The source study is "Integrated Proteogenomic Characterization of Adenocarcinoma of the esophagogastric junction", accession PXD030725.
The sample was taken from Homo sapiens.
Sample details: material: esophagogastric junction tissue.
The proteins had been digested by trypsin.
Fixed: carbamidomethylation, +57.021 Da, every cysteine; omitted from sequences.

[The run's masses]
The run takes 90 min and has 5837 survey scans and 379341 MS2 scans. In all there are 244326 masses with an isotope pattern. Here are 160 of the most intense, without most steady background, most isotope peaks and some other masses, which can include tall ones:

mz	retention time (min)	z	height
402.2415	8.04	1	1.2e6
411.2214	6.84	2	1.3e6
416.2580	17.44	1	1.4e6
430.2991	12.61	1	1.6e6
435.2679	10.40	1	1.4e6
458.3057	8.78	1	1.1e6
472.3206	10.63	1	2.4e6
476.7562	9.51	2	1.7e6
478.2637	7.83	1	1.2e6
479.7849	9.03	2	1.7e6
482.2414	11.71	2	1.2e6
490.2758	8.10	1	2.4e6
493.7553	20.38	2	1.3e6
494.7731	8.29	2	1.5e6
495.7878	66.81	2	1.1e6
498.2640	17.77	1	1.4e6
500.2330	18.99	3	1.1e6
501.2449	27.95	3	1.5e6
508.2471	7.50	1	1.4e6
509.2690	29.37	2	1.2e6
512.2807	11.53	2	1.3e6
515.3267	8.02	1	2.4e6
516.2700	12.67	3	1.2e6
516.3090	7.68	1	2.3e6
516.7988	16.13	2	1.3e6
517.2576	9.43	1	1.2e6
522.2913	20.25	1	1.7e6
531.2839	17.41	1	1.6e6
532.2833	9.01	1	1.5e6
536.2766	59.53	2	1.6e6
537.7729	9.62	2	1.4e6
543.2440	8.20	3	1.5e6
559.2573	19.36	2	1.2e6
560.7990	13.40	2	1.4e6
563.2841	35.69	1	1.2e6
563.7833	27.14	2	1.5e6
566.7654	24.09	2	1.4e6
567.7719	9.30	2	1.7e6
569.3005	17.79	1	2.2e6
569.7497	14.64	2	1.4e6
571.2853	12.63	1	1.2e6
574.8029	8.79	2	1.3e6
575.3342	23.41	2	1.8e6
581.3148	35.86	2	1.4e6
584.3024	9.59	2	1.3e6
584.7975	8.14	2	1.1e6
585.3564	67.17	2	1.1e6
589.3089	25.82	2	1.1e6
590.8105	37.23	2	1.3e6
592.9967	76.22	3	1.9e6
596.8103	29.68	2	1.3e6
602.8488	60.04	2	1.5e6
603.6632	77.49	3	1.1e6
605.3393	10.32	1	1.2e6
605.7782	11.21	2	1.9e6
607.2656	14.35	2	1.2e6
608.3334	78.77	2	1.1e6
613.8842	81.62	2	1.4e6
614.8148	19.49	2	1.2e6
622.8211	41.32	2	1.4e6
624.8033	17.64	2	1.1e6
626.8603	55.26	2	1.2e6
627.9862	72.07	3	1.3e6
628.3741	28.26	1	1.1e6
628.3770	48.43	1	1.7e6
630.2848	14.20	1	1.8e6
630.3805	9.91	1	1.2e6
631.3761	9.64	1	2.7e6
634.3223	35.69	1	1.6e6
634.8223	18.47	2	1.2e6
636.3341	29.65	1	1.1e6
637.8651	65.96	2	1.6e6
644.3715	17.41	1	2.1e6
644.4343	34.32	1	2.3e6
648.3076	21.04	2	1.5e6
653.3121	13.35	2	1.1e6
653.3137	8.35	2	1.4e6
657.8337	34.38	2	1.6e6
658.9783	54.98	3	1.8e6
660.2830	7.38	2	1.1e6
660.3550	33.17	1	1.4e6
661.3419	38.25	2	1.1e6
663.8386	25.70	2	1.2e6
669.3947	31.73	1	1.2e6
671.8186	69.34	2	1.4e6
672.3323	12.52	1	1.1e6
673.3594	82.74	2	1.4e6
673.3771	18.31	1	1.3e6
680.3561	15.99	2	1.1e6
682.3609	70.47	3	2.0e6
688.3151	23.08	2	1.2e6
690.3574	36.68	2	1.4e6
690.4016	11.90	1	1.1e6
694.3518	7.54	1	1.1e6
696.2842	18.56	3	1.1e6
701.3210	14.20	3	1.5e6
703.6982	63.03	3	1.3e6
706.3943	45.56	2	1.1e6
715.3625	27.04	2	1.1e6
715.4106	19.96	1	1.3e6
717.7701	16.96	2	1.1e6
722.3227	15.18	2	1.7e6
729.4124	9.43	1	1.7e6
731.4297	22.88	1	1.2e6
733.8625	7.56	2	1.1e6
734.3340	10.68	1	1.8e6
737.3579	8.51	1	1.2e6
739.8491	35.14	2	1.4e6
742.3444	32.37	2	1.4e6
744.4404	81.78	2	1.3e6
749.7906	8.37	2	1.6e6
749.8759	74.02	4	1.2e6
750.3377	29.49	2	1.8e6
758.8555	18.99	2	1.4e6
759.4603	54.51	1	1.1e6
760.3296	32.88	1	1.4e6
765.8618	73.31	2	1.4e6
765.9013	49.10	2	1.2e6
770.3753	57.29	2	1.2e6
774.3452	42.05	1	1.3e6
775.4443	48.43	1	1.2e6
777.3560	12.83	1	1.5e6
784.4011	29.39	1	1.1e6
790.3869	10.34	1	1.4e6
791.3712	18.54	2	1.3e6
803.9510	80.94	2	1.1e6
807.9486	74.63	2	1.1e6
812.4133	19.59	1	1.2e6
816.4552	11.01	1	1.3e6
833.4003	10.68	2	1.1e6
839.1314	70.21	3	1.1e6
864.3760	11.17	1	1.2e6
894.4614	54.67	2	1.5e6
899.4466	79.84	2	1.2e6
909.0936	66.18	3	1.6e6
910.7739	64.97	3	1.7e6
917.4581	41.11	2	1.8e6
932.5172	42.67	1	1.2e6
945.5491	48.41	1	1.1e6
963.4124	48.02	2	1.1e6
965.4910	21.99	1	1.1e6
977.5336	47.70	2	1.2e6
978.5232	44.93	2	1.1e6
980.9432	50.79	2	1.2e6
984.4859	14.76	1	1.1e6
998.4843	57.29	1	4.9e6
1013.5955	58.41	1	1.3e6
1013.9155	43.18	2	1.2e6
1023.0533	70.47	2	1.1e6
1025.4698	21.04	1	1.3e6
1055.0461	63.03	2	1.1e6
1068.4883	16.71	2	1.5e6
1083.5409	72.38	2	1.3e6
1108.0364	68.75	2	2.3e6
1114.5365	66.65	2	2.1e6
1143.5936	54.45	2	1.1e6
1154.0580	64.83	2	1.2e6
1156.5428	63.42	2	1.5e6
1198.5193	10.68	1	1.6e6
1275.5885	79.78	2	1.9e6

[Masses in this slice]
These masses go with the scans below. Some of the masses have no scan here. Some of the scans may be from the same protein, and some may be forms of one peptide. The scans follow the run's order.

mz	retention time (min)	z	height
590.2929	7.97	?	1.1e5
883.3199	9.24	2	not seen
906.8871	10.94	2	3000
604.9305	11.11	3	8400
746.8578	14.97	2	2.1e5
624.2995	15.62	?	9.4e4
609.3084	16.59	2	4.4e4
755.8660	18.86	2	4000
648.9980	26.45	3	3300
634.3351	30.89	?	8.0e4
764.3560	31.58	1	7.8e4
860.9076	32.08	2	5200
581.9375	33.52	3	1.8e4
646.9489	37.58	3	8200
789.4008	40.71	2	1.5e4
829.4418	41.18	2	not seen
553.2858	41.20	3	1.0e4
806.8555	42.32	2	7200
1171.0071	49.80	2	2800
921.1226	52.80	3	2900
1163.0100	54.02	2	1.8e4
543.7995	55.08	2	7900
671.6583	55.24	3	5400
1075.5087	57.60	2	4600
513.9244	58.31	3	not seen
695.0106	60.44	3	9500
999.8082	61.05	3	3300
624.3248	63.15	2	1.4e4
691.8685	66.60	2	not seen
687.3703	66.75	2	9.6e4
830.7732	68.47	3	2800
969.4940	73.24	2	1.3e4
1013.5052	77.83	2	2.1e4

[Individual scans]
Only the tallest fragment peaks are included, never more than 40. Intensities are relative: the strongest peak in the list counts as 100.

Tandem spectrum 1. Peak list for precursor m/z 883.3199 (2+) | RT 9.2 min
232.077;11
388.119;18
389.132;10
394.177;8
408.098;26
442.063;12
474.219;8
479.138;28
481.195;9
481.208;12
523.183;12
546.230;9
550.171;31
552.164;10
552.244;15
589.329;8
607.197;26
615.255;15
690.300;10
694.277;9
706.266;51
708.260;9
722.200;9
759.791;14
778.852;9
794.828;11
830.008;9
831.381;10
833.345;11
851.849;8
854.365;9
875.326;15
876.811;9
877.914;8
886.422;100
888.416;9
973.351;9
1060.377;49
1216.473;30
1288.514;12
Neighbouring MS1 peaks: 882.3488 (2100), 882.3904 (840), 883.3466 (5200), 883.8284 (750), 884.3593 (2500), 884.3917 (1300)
What each peak is: 394.18 is y3 +SCK, 481.21 is y4 +S, 552.24 is y5 +A, 973.35 is y8 +CTC, 1060.38 is y9 +S, 1216.47 is y11 +GV, 759.79 is y14++ +CAA, 408.10 is b3 +CSC, 479.14 is b4 +A, 550.17 is b5 +A, 607.20 is b6 +G, 706.27 is b7 +V, 694.28 is y6-H2O
ID: CSCAAGVSCTCASSCK
Est. probability: 99%
Protein: a variant or close relative of Metallothionein-1X (MT1X, P80297)

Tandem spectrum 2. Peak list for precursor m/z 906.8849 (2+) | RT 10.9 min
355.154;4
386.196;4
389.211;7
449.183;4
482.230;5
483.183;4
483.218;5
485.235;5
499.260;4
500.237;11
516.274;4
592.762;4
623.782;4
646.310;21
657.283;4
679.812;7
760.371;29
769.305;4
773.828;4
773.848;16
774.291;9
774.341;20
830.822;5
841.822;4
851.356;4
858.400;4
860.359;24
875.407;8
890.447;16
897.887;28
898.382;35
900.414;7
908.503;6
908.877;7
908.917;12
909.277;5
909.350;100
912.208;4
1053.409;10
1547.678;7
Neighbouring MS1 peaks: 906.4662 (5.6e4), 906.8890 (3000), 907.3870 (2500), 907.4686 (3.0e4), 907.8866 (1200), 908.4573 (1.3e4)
What each peak is: 760.37 is y7, 875.41 is y8 +D, 773.85 is y14++, 1053.41 is b9, 769.31 is b14++, 646.31 is y6-NH3, 858.40 is y8-NH3, 897.89 is prec-H2O++, 898.38 is prec-NH3++, 485.24 is internal-PSSVN
ID: EHHN(+0.98)GNFTDPSSVNEK
Est. probability: 35%
Protein: Vacuole membrane protein 1 (VMP1, Q96GC9), if the peptide is right

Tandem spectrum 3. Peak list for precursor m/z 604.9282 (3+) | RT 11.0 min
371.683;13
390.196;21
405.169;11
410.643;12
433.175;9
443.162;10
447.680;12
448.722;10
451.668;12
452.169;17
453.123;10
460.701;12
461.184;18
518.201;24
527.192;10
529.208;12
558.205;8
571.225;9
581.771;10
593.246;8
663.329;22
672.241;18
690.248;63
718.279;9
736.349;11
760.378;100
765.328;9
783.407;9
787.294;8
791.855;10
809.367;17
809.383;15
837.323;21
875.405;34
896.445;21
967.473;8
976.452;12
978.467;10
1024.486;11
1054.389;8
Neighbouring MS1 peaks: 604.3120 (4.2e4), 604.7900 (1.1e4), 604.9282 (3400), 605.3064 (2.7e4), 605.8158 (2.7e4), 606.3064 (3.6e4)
What each peak is: 390.20 is y3 +NEK, 663.33 is y6 +SSV, 760.38 is y7 +P, 875.41 is y8 +D, 976.45 is y9 +T, 690.25 is b6, 837.32 is b7 +F, 765.33 is y14-NH3++, 558.21 is b5-H2O, 672.24 is b6-H2O, 518.20 is b9-H2O++
ID: EHHN(+0.98)GNFTDPSSVNEK
Est. probability: 70%
Also possible: EHHNGN(+0.98)FTDPSSVNEK (confidence 20%)
Same sequence; the site is what is uncertain.
Protein: Vacuole membrane protein 1 (VMP1, Q96GC9)

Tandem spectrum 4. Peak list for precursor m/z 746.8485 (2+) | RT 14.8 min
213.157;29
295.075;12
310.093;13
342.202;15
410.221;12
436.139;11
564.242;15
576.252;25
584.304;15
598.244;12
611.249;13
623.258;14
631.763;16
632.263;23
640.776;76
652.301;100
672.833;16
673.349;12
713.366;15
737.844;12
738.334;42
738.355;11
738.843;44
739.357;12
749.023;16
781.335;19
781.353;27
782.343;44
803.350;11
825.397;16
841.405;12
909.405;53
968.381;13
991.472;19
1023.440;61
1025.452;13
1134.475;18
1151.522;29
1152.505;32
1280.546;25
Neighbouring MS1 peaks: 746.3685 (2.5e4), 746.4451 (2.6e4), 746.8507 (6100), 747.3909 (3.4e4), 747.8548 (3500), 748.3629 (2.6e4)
What each peak is: 652.30 is y6, 781.35 is y7 +E, 909.41 is y8 +Q, 1023.44 is y9 +N, 1151.52 is y10 +Q, 576.25 is y10++, 1280.55 is y11 +E, 640.78 is y11++, 213.16 is b2 +VL, 342.20 is b3 +E, 584.30 is b5 +QN, 841.41 is b7 +QE, 1134.48 is y10-NH3, 631.76 is y11-H2O++, 632.26 is y11-NH3++, 737.84 is prec-H2O++, 738.33 is prec-NH3++
ID: VLEQNQEGDAAYR
Est. probability: 99%
Protein: Methylglutaconyl-CoA hydratase, mitochondrial (AUH, Q13825)

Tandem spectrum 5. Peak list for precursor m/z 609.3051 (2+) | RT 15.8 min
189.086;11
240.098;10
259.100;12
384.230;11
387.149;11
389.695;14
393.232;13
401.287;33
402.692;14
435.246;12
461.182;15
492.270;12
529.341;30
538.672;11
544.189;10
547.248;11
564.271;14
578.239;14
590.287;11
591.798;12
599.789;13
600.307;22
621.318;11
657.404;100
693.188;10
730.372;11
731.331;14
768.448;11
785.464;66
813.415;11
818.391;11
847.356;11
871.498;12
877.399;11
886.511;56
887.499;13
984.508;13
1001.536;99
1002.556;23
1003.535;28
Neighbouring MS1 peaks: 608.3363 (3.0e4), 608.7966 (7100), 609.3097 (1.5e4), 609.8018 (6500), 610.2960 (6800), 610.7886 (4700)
What each peak is: 401.29 is y3 +IIR, 529.34 is y4 +Q, 657.40 is y5 +Q, 785.46 is y6 +Q, 393.23 is y6++, 886.51 is y7 +T, 1001.54 is y8 +D, 435.25 is y7-NH3++, 984.51 is y8-NH3, 492.27 is y8-H2O++, 544.19 is b5-NH3, 189.09 is a2, 600.31 is prec-H2O++
ID: SEDTQQQIIR
Est. probability: 99%
Protein: AP-3 complex subunit sigma-1 (AP3S1, Q92572)

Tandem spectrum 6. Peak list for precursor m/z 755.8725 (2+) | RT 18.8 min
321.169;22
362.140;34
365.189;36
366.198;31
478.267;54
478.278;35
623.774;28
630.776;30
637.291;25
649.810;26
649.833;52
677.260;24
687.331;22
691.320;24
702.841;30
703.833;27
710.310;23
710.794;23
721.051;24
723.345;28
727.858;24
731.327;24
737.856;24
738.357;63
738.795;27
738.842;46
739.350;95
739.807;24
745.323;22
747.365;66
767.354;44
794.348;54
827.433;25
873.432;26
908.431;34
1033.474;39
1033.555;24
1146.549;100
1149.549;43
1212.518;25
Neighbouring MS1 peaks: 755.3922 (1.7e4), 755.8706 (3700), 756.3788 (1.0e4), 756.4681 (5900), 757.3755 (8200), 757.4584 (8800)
What each peak is: 873.43 is y8, 1033.47 is y9 +C, 1146.55 is y10 +I, 365.19 is b4, 478.28 is b5 +I, 767.35 is b7 +CE, 649.83 is y12-H2O++, 739.35 is a7, 747.37 is prec-NH3++
ID: GHGLICEGQPVTSR
Est. probability: 90%
Protein: FGGY carbohydrate kinase domain-containing protein (FGGY, Q96C11)

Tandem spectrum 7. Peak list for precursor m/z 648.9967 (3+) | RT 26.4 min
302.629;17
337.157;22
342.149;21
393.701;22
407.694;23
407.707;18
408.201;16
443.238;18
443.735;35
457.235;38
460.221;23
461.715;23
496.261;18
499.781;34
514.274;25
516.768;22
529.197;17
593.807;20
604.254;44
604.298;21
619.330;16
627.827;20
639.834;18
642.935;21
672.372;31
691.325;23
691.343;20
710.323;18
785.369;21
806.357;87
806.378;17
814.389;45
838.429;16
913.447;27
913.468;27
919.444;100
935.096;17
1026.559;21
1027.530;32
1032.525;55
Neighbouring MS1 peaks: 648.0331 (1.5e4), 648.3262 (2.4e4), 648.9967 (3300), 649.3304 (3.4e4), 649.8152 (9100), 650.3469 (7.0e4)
What each peak is: 604.30 is y5, 691.34 is y6 +S, 806.36 is y7 +D, 919.44 is y8 +I, 460.22 is y8++, 1032.53 is y9 +L, 516.77 is y9++, 604.25 is b5, 302.63 is b5++, 814.39 is b7 +PL, 407.71 is b7++, 913.47 is b8 +V, 457.24 is b8++, 1026.56 is b9 +L, 627.83 is b11++ +ID, 838.43 is y15-H2O++, 342.15 is b6-H2O++, 619.33 is b11-NH3++
ID: NHQHSPLVLIDSQNNTK
Est. probability: 90%
Protein: B-cell linker protein (BLNK, Q8WV28)

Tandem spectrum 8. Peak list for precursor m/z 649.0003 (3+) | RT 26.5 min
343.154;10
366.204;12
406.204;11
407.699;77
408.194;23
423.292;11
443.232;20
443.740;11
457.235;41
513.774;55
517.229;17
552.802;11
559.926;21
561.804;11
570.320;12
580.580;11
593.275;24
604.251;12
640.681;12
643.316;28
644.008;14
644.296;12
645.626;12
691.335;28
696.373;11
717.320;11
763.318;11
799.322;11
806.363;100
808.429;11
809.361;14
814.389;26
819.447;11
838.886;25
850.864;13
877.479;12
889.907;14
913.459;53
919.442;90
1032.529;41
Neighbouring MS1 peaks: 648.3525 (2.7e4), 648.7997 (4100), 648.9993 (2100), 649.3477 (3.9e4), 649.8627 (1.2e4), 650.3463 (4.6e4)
Same precursor as scan 7 and at about the same time. The peaks in common include that scan's b7, b7++, b8, b8++, y6, y7, y8 and y9.
What each peak is: 691.34 is y6, 806.36 is y7 +D, 919.44 is y8 +I, 1032.53 is y9 +L, 517.23 is b4, 604.25 is b5 +S, 814.39 is b7 +PL, 407.70 is b7++, 913.46 is b8 +V, 457.24 is b8++, 513.77 is b9++ +L, 570.32 is b10++ +I, 561.80 is b10-NH3++, 643.32 is prec-NH3+++, 423.29 is internal-PLVL
ID: NHQHSPLVLIDSQNNTK
Est. probability: 90%
Protein: B-cell linker protein (BLNK, Q8WV28)

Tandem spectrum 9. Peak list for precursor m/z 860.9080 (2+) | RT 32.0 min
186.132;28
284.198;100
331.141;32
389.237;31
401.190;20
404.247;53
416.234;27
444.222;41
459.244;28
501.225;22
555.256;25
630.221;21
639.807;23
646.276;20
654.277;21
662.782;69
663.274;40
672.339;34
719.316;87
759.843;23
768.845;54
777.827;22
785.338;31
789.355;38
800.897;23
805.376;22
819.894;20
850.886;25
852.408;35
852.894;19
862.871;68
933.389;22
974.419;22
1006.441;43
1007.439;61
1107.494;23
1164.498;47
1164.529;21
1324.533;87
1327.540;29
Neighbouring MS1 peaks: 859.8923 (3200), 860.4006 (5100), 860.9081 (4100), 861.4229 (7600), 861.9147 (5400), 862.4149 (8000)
What each peak is: 404.25 is y4, 672.34 is y6 +HM, 1006.44 is y9 +SSC, 1107.49 is y10 +T, 1164.53 is y11 +G, 1324.53 is y12 +C, 662.78 is y12++, 719.32 is y13++ +I, 768.85 is y14++ +V, 284.20 is b3 +LAV, 759.84 is y14-H2O++, 852.41 is prec-NH3++, 331.14 is internal-ICG
ID: LAVICGTSSCHMGISK
Est. probability: 99%
Protein: FGGY carbohydrate kinase domain-containing protein (FGGY, Q96C11)

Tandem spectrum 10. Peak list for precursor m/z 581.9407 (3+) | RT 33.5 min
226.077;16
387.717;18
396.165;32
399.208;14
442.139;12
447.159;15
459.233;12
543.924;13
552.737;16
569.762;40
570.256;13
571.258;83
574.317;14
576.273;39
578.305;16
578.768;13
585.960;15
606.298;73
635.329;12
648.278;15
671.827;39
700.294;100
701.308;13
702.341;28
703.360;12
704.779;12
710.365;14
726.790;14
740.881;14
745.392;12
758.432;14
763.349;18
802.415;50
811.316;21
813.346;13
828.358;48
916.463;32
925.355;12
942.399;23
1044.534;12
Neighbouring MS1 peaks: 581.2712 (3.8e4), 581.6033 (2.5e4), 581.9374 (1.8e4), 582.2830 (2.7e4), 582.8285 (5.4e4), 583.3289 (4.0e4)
What each peak is: 399.21 is y3 +SHR, 571.26 is y5 +GD, 700.29 is y6 +E, 828.36 is y7 +Q, 942.40 is y8 +N, 569.76 is y10++ +PV, 396.17 is b3 +(-17.03)-QFH, 606.30 is b5 +PL, 703.36 is b6 +P, 802.42 is b7 +V, 916.46 is b8 +N, 1044.53 is b9 +Q, 811.32 is y7-NH3, 925.36 is y8-NH3, 578.77 is b10-NH3++, 578.31 is a5, 576.27 is prec-NH3+++
ID: (-17.03)-QFHPLPVNQEGDSHR
Est. probability: 99%
Protein: FGGY carbohydrate kinase domain-containing protein (FGGY, Q96C11)

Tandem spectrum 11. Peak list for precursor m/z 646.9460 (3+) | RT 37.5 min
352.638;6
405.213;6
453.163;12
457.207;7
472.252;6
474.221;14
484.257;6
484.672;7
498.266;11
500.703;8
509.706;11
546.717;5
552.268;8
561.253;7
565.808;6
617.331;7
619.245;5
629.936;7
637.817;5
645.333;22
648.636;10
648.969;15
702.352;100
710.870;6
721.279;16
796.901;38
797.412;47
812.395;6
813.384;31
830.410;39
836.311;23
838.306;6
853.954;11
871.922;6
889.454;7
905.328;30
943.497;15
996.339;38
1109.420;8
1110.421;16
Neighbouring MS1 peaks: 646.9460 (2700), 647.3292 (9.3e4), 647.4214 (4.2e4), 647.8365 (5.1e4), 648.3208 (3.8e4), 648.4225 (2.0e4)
What each peak is: 498.27 is y4, 645.33 is y5 +F, 702.35 is y6 +G, 830.41 is y7 +Q, 943.50 is y8 +L, 472.25 is y8++, 552.27 is y9++ +C, 474.22 is b4, 561.25 is b5 +S, 721.28 is b6 +C, 836.31 is b7 +D, 996.34 is b8 +C, 1109.42 is b9 +L, 619.25 is b10++ +Q, 812.40 is y7-H2O, 813.38 is y7-NH3
ID: KESESCDCLQGFQLTH
Est. probability: 99%
Protein: Tubulin beta-2B chain (TUBB2B, Q9BVA1) (or a close relative)

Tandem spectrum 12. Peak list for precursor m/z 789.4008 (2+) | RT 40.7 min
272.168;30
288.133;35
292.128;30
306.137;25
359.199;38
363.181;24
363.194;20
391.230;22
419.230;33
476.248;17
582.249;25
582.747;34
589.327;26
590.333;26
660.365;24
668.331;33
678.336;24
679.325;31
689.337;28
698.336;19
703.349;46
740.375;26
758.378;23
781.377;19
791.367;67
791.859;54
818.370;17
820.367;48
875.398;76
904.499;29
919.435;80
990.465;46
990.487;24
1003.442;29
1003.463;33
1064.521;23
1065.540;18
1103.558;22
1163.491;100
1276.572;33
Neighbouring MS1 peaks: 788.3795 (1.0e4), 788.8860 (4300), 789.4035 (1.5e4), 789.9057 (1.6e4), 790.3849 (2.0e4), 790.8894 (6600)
What each peak is: 363.18 is y3 +SEK, 678.34 is y6 +ESV, 904.50 is y8 +IL, 1064.52 is y9 +C, 689.34 is y12++ +QNA
ID: LSQNACILESVSEK
Est. probability: 90%
Protein: STE20-like serine/threonine-protein kinase (SLK, Q9H2G2)
Probable co-eluting peptide: IAYQLAVEAESEQK/2 at m/z 789.90, with 476.25 is b4, 820.37 is y7, 919.44 is y8, 1103.56 is y10

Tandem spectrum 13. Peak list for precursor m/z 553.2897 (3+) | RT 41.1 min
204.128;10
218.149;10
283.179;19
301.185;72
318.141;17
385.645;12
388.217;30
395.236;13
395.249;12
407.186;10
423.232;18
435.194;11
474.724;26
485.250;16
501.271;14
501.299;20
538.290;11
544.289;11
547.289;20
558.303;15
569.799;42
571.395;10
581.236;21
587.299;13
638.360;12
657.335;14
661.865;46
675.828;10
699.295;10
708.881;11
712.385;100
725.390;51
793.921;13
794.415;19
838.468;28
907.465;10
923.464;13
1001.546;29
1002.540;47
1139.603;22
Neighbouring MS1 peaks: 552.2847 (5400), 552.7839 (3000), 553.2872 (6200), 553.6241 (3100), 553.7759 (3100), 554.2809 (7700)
What each peak is: 301.19 is y3 +PGK, 388.22 is y4 +S, 501.30 is y5 +L, 638.36 is y6 +H, 725.39 is y7 +S, 838.47 is y8 +L, 1001.55 is y9 +Y, 501.27 is y9++, 569.80 is y10++ +H, 661.87 is y12++ +AL, 712.39 is y13++ +T, 793.92 is y14++ +Y, 407.19 is b4, 657.34 is b6 +LH, 318.14 is b3-H2O, 547.29 is prec-H2O+++, 423.23 is internal-TALH, 485.25 is internal-ALHY
ID: AYTALHYLSHLSPGK
Est. probability: 99%
Protein: Quinone oxidoreductase-like protein 1 (CRYZL1, O95825)

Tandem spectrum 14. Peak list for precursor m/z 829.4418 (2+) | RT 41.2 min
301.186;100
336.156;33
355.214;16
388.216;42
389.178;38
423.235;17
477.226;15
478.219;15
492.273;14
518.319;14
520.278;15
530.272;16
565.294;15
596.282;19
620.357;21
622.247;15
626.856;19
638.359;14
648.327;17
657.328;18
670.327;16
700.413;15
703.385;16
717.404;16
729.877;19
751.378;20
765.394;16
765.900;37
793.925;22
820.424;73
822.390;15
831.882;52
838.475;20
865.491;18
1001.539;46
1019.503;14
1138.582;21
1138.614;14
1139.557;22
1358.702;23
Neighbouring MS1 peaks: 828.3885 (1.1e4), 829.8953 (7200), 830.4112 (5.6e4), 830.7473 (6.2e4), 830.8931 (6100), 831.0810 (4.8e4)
Same neutral mass as scan 13, at another charge and at about the same time. Shared peaks include that scan's b6, y3, y4, y6, y8, y9 and y14++.
What each peak is: 301.19 is y3 +PGK, 388.22 is y4 +S, 638.36 is y6 +HL, 838.48 is y8 +LS, 1001.54 is y9 +Y, 1138.61 is y10 +H, 793.93 is y14++, 336.16 is b3 +AYT, 520.28 is b5 +AL, 657.33 is b6 +H, 620.36 is y6-H2O, 492.27 is y9-H2O++, 703.39 is y13-H2O++, 389.18 is b4-H2O, 1139.56 is b10-H2O, 820.42 is prec-H2O++, 423.24 is internal-TALH
ID: AYTALHYLSHLSPGK
Est. probability: 99%
Protein: Quinone oxidoreductase-like protein 1 (CRYZL1, O95825)

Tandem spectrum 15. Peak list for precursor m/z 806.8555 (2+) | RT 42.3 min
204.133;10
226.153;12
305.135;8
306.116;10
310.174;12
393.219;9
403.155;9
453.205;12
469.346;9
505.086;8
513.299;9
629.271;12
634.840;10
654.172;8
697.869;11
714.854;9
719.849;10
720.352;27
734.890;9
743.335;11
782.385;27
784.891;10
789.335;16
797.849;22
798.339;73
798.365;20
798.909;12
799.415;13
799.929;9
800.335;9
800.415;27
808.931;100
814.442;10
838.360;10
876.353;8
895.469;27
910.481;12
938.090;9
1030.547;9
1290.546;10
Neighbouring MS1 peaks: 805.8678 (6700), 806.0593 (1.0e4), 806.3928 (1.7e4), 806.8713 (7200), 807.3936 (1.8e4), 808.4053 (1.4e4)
What each peak is: 310.17 is y2 +YK, 838.36 is y6, 1290.55 is y10, 305.14 is b3-H2O, 306.12 is b3-NH3, 797.85 is prec-H2O++, 798.34 is prec-NH3++
ID: QHGFASFSDYYYK
Est. probability: 90%
Protein: Store-operated calcium entry-associated regulatory factor (SARAF, Q96BY9)

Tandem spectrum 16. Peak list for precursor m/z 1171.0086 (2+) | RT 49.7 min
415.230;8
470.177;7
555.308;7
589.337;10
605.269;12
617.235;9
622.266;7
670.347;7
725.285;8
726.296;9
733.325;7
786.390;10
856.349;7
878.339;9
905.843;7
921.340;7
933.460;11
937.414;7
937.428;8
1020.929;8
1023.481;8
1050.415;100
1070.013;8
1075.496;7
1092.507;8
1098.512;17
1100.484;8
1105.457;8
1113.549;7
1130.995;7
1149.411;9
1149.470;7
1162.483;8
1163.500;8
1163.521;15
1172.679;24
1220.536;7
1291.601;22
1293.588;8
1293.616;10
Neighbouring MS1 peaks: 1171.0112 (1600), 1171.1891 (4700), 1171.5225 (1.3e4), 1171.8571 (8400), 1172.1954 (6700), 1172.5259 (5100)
What each peak is: 1050.42 is y9, 1149.47 is y10 +V, 1220.54 is y11 +A, 555.31 is b5, 670.35 is b6 +D, 1291.60 is b12, 1162.48 is prec-NH3++
ID: ALQLEDGSFCAVPEGSENDM(+15.99)R
Est. probability: 90%
Protein: Geranylgeranyl transferase type-1 subunit beta (PGGT1B, P53609)

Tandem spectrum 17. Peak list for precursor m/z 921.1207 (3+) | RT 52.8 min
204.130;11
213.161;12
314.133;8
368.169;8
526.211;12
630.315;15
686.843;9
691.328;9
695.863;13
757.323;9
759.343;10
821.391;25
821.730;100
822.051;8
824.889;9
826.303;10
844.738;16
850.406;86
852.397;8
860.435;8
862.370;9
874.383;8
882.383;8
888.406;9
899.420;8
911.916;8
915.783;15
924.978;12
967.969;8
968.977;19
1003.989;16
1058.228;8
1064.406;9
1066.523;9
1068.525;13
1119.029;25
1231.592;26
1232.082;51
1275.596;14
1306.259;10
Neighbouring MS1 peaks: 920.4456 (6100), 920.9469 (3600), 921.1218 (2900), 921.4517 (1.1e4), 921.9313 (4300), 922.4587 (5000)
What each peak is: 630.32 is y6, 967.97 is y17++, 1231.59 is y22++, 821.39 is y22+++, 850.41 is y23+++ +S, 213.16 is b2 +LV, 1066.52 is b19++, 686.84 is y12-NH3++
ID: LVSPETEASEESLQFNLEKPATGER
Est. probability: 60%
Protein: TP53-binding protein 1 (TP53BP1, Q12888), if the peptide is right

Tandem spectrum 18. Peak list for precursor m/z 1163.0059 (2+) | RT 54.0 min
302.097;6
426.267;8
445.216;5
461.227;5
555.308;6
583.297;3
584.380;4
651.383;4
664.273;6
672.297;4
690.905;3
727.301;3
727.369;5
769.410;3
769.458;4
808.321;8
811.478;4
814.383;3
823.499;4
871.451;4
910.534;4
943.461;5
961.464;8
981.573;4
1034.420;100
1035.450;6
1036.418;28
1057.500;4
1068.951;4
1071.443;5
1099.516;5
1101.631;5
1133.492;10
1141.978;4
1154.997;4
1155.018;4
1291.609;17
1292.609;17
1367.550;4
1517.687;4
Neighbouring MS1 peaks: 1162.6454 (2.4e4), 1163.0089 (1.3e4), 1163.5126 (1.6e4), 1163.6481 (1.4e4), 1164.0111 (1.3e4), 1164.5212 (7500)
Compared with scan 16, the neutral mass is about 16.01 Da lighter. Recurring here: that scan's b5 and b12. Shifted by that mass: scan 16's y9 to 1034.42.
What each peak is: 664.27 is y5, 808.32 is y7 +GS, 1034.42 is y9 +PE, 1133.49 is y10 +V, 426.27 is b4, 555.31 is b5 +E, 727.37 is b7 +DG, 814.38 is b8 +S, 961.46 is b9 +F, 1291.61 is b12 +CAV, 1517.69 is b14 +PE, 943.46 is b9-H2O, 302.10 is internal-EDG, 1292.61 is b12 isotope
ID: ALQLEDGSFCAVPEGSENDMR
Est. probability: 90%
Protein: Geranylgeranyl transferase type-1 subunit beta (PGGT1B, P53609)

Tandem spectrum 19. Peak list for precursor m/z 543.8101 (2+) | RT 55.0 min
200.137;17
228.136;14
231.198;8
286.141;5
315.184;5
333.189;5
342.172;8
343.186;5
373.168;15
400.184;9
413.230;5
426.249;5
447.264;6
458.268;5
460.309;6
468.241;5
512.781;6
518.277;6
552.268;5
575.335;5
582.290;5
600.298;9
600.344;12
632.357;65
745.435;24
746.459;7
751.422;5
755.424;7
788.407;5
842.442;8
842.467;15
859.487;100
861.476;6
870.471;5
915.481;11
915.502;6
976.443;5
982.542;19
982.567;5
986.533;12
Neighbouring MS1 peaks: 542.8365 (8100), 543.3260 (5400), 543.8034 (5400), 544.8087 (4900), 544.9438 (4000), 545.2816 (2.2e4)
What each peak is: 460.31 is y4, 575.34 is y5 +D, 632.36 is y6 +G, 745.44 is y7 +I, 859.49 is y8 +N, 228.14 is b2 +NI, 342.17 is b3 +N, 842.47 is y8-NH3, 200.14 is a2, 373.17 is internal-GDIS
ID: NINIGDISIK
Est. probability: 99%
Protein: AP-3 complex subunit sigma-1 (AP3S1, Q92572)

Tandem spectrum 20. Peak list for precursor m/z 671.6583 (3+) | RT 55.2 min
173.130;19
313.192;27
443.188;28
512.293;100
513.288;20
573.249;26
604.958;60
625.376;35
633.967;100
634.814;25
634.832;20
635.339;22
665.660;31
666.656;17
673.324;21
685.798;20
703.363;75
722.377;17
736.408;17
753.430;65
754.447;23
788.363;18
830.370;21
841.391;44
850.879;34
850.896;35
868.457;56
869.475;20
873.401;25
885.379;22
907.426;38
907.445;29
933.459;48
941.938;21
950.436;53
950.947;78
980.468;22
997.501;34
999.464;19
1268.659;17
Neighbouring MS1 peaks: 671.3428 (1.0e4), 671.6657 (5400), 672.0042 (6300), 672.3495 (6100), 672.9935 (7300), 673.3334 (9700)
What each peak is: no ion series assigned
ID: unidentified

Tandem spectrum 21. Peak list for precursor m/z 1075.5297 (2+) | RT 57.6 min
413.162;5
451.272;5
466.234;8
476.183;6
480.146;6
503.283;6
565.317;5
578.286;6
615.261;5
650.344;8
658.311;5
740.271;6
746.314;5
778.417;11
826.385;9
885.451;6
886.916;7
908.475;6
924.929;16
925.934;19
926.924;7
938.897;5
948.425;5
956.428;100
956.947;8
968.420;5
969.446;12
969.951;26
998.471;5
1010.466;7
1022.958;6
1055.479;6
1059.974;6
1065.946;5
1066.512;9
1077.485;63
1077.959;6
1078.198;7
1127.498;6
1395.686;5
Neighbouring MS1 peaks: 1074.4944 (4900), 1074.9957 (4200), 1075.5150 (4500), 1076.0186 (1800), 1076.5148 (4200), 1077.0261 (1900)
What each peak is: 503.28 is y4, 650.34 is y5 +F, 778.42 is y6 +Q, 925.93 is y16++, 969.45 is y17++ +S, 1010.47 is y18-NH3++, 1066.51 is prec-H2O++, 969.95 is y17++ isotope
ID: LVSPETEASEESLQFNLEK
Est. probability: 90%
Protein: TP53-binding protein 1 (TP53BP1, Q12888)

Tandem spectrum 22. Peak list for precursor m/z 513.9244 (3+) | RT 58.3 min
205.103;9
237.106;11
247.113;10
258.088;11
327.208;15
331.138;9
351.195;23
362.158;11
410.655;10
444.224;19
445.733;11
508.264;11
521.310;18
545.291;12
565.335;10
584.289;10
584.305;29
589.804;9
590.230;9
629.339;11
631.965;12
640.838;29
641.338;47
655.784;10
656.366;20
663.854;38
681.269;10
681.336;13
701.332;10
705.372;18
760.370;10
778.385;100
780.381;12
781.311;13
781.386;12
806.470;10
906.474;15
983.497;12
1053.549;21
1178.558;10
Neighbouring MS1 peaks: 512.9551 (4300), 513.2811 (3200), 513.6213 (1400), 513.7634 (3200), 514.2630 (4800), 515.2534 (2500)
What each peak is: 351.20 is y3 +FGK, 521.31 is y5 +GL, 681.34 is y6 +C, 778.39 is y7 +P, 906.47 is y8 +K, 1053.55 is y9 +F, 584.31 is y10++ +N, 640.84 is y11++ +L, 508.26 is prec-NH3+++
ID: CVLNFKPCGLFGK
Est. probability: 99%
Protein: Oxysterol-binding protein-related protein 1 (OSBPL1A, Q9BXW6)

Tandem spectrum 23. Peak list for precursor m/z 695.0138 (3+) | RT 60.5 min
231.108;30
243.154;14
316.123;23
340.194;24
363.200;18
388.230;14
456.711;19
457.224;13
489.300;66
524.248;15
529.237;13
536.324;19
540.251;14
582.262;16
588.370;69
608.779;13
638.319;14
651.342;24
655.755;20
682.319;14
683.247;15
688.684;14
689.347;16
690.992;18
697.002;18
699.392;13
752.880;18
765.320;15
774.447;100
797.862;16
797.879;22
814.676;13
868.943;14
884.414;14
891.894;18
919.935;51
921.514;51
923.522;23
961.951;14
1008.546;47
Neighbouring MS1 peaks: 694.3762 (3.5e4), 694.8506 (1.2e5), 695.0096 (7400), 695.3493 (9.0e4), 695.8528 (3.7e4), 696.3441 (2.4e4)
What each peak is: 489.30 is y5, 588.37 is y6 +V, 774.45 is y7 +W, 921.51 is y8 +F, 1008.55 is y9 +S, 340.19 is b3 +PNK, 536.32 is b5 +PV, 651.34 is b6 +D, 456.71 is b8++ +TC, 797.86 is b13++, 529.24 is b9-H2O++
ID: PNKPVDTCYSFWVGATLK
Est. probability: 99%
Protein: Geranylgeranyl transferase type-1 subunit beta (PGGT1B, P53609)

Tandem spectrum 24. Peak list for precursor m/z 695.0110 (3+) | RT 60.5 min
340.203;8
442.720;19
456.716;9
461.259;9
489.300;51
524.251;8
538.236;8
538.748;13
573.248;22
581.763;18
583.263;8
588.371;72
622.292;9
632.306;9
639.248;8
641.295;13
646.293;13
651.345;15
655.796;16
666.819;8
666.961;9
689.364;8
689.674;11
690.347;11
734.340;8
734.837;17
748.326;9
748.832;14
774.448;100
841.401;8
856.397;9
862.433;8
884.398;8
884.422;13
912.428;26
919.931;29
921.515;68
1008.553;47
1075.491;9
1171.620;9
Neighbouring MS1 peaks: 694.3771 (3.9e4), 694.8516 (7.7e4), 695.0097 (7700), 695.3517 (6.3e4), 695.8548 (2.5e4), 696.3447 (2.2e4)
The same precursor as scan 23 and at about the same time. Shared peaks include that scan's b3, b6, b8++, y5, y6, y7, y8 and y9.
What each peak is: 489.30 is y5, 588.37 is y6 +V, 774.45 is y7 +W, 921.52 is y8 +F, 461.26 is y8++, 1008.55 is y9 +S, 1171.62 is y10 +Y, 340.20 is b3 +PNK, 651.35 is b6 +PVD, 912.43 is b8 +TC, 456.72 is b8++, 1075.49 is b9 +Y, 581.76 is b10++ +S, 748.33 is b12++ +FW, 573.25 is b10-NH3++, 646.29 is b11-H2O++, 748.83 is b12++ isotope
ID: PNKPVDTCYSFWVGATLK
Est. probability: 90%
Protein: Geranylgeranyl transferase type-1 subunit beta (PGGT1B, P53609)

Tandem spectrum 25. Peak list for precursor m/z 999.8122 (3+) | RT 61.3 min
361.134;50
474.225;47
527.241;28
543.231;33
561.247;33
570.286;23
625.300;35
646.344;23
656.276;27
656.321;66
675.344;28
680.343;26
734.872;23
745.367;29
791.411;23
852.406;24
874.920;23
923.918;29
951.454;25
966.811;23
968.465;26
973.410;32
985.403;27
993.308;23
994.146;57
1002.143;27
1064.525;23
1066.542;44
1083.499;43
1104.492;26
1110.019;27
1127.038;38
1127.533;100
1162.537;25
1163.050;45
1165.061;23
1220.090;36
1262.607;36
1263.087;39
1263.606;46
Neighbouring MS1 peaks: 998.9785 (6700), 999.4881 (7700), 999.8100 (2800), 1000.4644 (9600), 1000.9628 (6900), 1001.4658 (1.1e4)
What each peak is: 791.41 is y7, 1064.53 is y9 +CI, 625.30 is y11++ +NA, 1083.50 is y19++, 1127.04 is y20++ +S, 1162.54 is y21++ +A, 1262.61 is y23++ +SI, 361.13 is b4, 474.23 is b5 +L, 561.25 is b6 +S, 745.37 is b8 +IA, 874.92 is b17++, 680.34 is y12-H2O++, 543.23 is b6-H2O, 656.32 is b7-H2O, 994.15 is prec-NH3+++, 1127.53 is y20++ isotope
ID: ASSDLSIASSEEDKLSQNACILESVSEK
Est. probability: 90%
Protein: STE20-like serine/threonine-protein kinase (SLK, Q9H2G2)

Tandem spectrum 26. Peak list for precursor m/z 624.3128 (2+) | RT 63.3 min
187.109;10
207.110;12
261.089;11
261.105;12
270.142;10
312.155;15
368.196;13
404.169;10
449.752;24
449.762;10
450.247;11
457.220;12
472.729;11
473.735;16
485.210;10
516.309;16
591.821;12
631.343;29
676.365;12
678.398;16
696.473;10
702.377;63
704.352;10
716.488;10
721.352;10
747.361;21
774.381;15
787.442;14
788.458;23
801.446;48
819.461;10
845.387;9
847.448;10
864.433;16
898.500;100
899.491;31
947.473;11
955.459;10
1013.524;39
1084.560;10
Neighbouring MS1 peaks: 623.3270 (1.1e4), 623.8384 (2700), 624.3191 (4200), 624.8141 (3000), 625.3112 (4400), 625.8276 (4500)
What each peak is: 516.31 is y4, 631.34 is y5 +D, 702.38 is y6 +A, 801.45 is y7 +V, 898.50 is y8 +P, 449.75 is y8++, 1013.52 is y9 +D, 1084.56 is y10 +A, 207.11 is a2, 312.16 is internal-DPV
ID: YADPVADLLDR
Est. probability: 99%
Protein: CTD small phosphatase-like protein (CTDSPL, O15194)

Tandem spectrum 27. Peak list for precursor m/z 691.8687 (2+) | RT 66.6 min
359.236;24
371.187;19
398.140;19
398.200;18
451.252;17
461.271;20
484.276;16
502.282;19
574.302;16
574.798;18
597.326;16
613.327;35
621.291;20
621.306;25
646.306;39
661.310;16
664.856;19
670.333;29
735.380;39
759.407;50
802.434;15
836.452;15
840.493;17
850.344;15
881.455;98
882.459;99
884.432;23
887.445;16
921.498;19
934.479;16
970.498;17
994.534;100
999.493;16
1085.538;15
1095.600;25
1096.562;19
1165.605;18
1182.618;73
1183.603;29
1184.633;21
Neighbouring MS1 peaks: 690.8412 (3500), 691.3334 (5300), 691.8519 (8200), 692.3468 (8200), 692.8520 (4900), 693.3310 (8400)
What each peak is: 461.27 is y5, 621.31 is y6 +C, 881.46 is y8 +FL, 994.53 is y9 +L, 1095.60 is y10 +T, 1182.62 is y11 +S, 502.28 is b5, 1165.61 is y11-NH3, 371.19 is b4-H2O, 484.28 is b5-H2O, 882.46 is y8 isotope
ID: SISTLFLCGGLSK
Est. probability: 99%
Protein: FGGY carbohydrate kinase domain-containing protein (FGGY, Q96C11)

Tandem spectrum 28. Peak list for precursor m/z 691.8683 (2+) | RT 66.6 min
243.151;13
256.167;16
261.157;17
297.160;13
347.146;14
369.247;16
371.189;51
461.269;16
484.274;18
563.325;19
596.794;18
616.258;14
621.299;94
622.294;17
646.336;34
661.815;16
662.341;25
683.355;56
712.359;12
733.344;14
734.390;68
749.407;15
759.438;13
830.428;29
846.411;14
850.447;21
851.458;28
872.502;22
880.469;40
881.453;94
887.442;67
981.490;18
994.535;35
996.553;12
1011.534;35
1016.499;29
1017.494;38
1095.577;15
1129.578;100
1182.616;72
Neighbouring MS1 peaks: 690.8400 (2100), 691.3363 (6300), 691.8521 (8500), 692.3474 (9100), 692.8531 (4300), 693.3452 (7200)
Same precursor as scan 27 and at about the same time. Shared peaks include that scan's y5, y6, y8, y9, y10 and y11.
What each peak is: 461.27 is y5, 621.30 is y6 +C, 734.39 is y7 +L, 881.45 is y8 +F, 994.54 is y9 +L, 1095.58 is y10 +T, 1182.62 is y11 +S, 371.19 is b4-H2O, 484.27 is b5-H2O, 683.36 is prec-NH3++, 261.16 is internal-LF
ID: SISTLFLCGGLSK
Est. probability: 99%
Protein: FGGY carbohydrate kinase domain-containing protein (FGGY, Q96C11)

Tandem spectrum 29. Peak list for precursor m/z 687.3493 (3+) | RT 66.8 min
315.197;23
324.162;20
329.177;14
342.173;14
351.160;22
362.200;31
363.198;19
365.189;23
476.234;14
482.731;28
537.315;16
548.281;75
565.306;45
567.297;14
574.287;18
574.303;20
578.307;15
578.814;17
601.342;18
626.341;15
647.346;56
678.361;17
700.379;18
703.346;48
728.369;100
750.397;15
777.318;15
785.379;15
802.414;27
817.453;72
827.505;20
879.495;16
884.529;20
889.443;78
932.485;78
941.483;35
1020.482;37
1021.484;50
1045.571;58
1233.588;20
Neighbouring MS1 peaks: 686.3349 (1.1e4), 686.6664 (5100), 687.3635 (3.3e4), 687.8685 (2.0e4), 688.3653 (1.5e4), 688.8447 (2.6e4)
What each peak is: 315.20 is y3 +APK, 574.30 is y5 +MQ, 703.35 is y6 +E, 802.41 is y7 +V, 889.44 is y8 +S, 1020.48 is y9 +M, 1233.59 is y12 +GGV, 324.16 is b3 +HSV, 565.31 is b5 +LQ, 728.37 is b6 +Y, 941.48 is b9 +VGG, 785.38 is y7-NH3, 548.28 is b5-NH3, 537.32 is a5, 700.38 is a6
ID: HSVLQYVGGVMSVEMQAPK
Est. probability: 99%
Protein: FGGY carbohydrate kinase domain-containing protein (FGGY, Q96C11)
Probable co-eluting peptide: SIQLDGLVWGASK/2 at m/z 687.37, with 362.20 is y4, 647.35 is y6, 817.45 is y8, 932.49 is y9, 1045.57 is y10

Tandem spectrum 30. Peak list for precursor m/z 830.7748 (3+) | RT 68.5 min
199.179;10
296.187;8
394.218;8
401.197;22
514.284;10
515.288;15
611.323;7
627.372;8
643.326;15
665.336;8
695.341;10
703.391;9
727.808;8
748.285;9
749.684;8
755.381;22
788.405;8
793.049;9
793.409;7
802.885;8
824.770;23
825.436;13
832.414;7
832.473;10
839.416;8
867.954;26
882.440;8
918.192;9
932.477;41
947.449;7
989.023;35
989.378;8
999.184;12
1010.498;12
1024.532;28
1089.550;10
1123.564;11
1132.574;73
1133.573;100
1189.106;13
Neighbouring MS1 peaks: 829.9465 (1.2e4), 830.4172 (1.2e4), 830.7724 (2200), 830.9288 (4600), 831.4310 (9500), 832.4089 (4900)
What each peak is: 703.39 is y6, 867.95 is y15++, 932.48 is y16++ +E, 989.02 is y17++ +L, 1024.53 is y18++ +A, 1132.57 is y20++ +SE, 755.38 is y20+++, 1189.11 is y21++ +L, 514.28 is b5, 627.37 is b6 +L, 1123.56 is y20-H2O++, 199.18 is a2, 824.77 is prec-H2O+++
ID: ILSEALETLATEHHELEQSLVK
Est. probability: 90%
Protein: Oxysterol-binding protein-related protein 1 (OSBPL1A, Q9BXW6)

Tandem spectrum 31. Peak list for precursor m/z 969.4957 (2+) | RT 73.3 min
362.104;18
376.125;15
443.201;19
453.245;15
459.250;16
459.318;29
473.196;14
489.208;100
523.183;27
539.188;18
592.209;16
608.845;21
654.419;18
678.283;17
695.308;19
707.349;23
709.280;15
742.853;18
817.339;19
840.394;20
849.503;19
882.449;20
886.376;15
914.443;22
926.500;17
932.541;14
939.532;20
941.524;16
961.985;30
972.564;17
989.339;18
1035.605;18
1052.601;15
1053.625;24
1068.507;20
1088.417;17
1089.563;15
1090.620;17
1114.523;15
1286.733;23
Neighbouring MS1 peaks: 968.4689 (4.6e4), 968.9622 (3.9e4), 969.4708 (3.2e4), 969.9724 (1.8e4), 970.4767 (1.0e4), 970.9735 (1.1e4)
What each peak is: 939.53 is y8, 1052.60 is y9 +L, 1286.73 is y11 +AY, 376.13 is b3 +CQS, 489.21 is b4 +I, 886.38 is b7 +YAY
ID: CQSIYAYLNSHLDLIK
Est. probability: 90%
Protein: FGGY carbohydrate kinase domain-containing protein (FGGY, Q96C11)

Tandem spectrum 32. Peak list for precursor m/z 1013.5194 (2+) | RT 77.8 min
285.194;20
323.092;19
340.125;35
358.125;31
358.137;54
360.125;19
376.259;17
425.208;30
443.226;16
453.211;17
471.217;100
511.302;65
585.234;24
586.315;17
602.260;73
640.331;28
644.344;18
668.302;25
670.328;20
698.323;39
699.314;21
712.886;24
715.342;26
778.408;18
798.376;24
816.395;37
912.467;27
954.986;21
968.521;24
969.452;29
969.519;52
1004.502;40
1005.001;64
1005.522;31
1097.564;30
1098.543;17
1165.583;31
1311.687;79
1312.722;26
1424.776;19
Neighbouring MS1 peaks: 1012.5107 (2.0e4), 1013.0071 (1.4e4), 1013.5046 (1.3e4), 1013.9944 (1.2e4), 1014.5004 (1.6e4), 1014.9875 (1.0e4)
What each peak is: 511.30 is y4, 640.33 is y5 +E, 968.52 is y8 +TNI, 1097.56 is y9 +E, 1311.69 is y11 +TL, 1424.78 is y12 +I, 712.89 is y12++, 778.41 is y13++ +M, 358.14 is b3 +ENN, 471.22 is b4 +I, 602.26 is b5 +M, 715.34 is b6 +I, 816.40 is b7 +T, 340.13 is b3-H2O, 453.21 is b4-H2O, 585.23 is b5-NH3, 698.32 is b6-NH3, 798.38 is b7-H2O, 912.47 is b8-NH3, 443.23 is a4, 1004.50 is prec-H2O++, 1005.00 is prec-NH3++
ID: ENNIMITLETNIEHNLK
Est. probability: 99%
Protein: STE20-like serine/threonine-protein kinase (SLK, Q9H2G2)

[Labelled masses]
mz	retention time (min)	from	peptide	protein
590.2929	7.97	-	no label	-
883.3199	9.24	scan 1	CSCAAGVSCTCASSCK	a variant or close relative of MT1X
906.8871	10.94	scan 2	EHHN(+0.98)GNFTDPSSVNEK (only a guess)	VMP1, if the peptide is right
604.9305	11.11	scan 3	EHHN(+0.98)GNFTDPSSVNEK (site uncertain)	VMP1
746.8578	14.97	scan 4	VLEQNQEGDAAYR	AUH
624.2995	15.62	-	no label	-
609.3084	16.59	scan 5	SEDTQQQIIR	AP3S1
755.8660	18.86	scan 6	GHGLICEGQPVTSR	FGGY
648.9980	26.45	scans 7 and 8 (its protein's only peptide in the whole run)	NHQHSPLVLIDSQNNTK	BLNK (rests on one peptide)
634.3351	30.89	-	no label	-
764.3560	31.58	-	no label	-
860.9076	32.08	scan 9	LAVICGTSSCHMGISK	FGGY
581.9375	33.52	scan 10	(-17.03)-QFHPLPVNQEGDSHR	FGGY
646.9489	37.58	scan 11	KESESCDCLQGFQLTH	TUBB2B (or a close relative)
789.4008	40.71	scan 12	LSQNACILESVSEK	SLK
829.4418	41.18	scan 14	AYTALHYLSHLSPGK	CRYZL1
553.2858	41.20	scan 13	AYTALHYLSHLSPGK	CRYZL1
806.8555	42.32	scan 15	QHGFASFSDYYYK	SARAF
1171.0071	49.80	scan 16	ALQLEDGSFCAVPEGSENDM(+15.99)R	PGGT1B
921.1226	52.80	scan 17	LVSPETEASEESLQFNLEKPATGER (uncertain)	TP53BP1, if the peptide is right
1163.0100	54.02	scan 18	ALQLEDGSFCAVPEGSENDMR	PGGT1B
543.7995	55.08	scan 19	NINIGDISIK	AP3S1
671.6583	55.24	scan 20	no label	-
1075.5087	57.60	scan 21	LVSPETEASEESLQFNLEK	TP53BP1
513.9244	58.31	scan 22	CVLNFKPCGLFGK	OSBPL1A
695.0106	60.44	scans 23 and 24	PNKPVDTCYSFWVGATLK	PGGT1B
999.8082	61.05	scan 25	ASSDLSIASSEEDKLSQNACILESVSEK	SLK
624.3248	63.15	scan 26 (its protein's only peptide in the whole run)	YADPVADLLDR	CTDSPL (rests on one peptide)
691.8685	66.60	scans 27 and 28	SISTLFLCGGLSK	FGGY
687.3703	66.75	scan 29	HSVLQYVGGVMSVEMQAPK	FGGY
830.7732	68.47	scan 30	ILSEALETLATEHHELEQSLVK	OSBPL1A
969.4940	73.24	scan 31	CQSIYAYLNSHLDLIK	FGGY
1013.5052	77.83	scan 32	ENNIMITLETNIEHNLK	SLK

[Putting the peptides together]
- Scans 5 and 19: 2 peptides of AP-3 complex subunit sigma-1 (AP3S1, Q92572). These scans cover residues 24-33 and 176-185 of its 193 residues.
- Scans 6, 9, 10, 27, 28, 29 and 31: 6 peptides of FGGY carbohydrate kinase domain-containing protein (FGGY, Q96C11). These scans cover residues 95-109, 131-149, 275-304, 359-374 and 448-460 of its 551 residues.
- Scans 12, 25 and 32: 3 peptides of STE20-like serine/threonine-protein kinase (SLK, Q9H2G2). These scans cover residues 339-366 and 452-468 of its 1235 residues.
- Scans 16, 18, 23 and 24: 2 peptides of Geranylgeranyl transferase type-1 subunit beta (PGGT1B, P53609). These scans cover residues 153-173 and 264-281 of its 377 residues.
- Scans 22 and 30: 2 peptides of Oxysterol-binding protein-related protein 1 (OSBPL1A, Q9BXW6). These scans cover residues 442-463 and 739-751 of its 950 residues.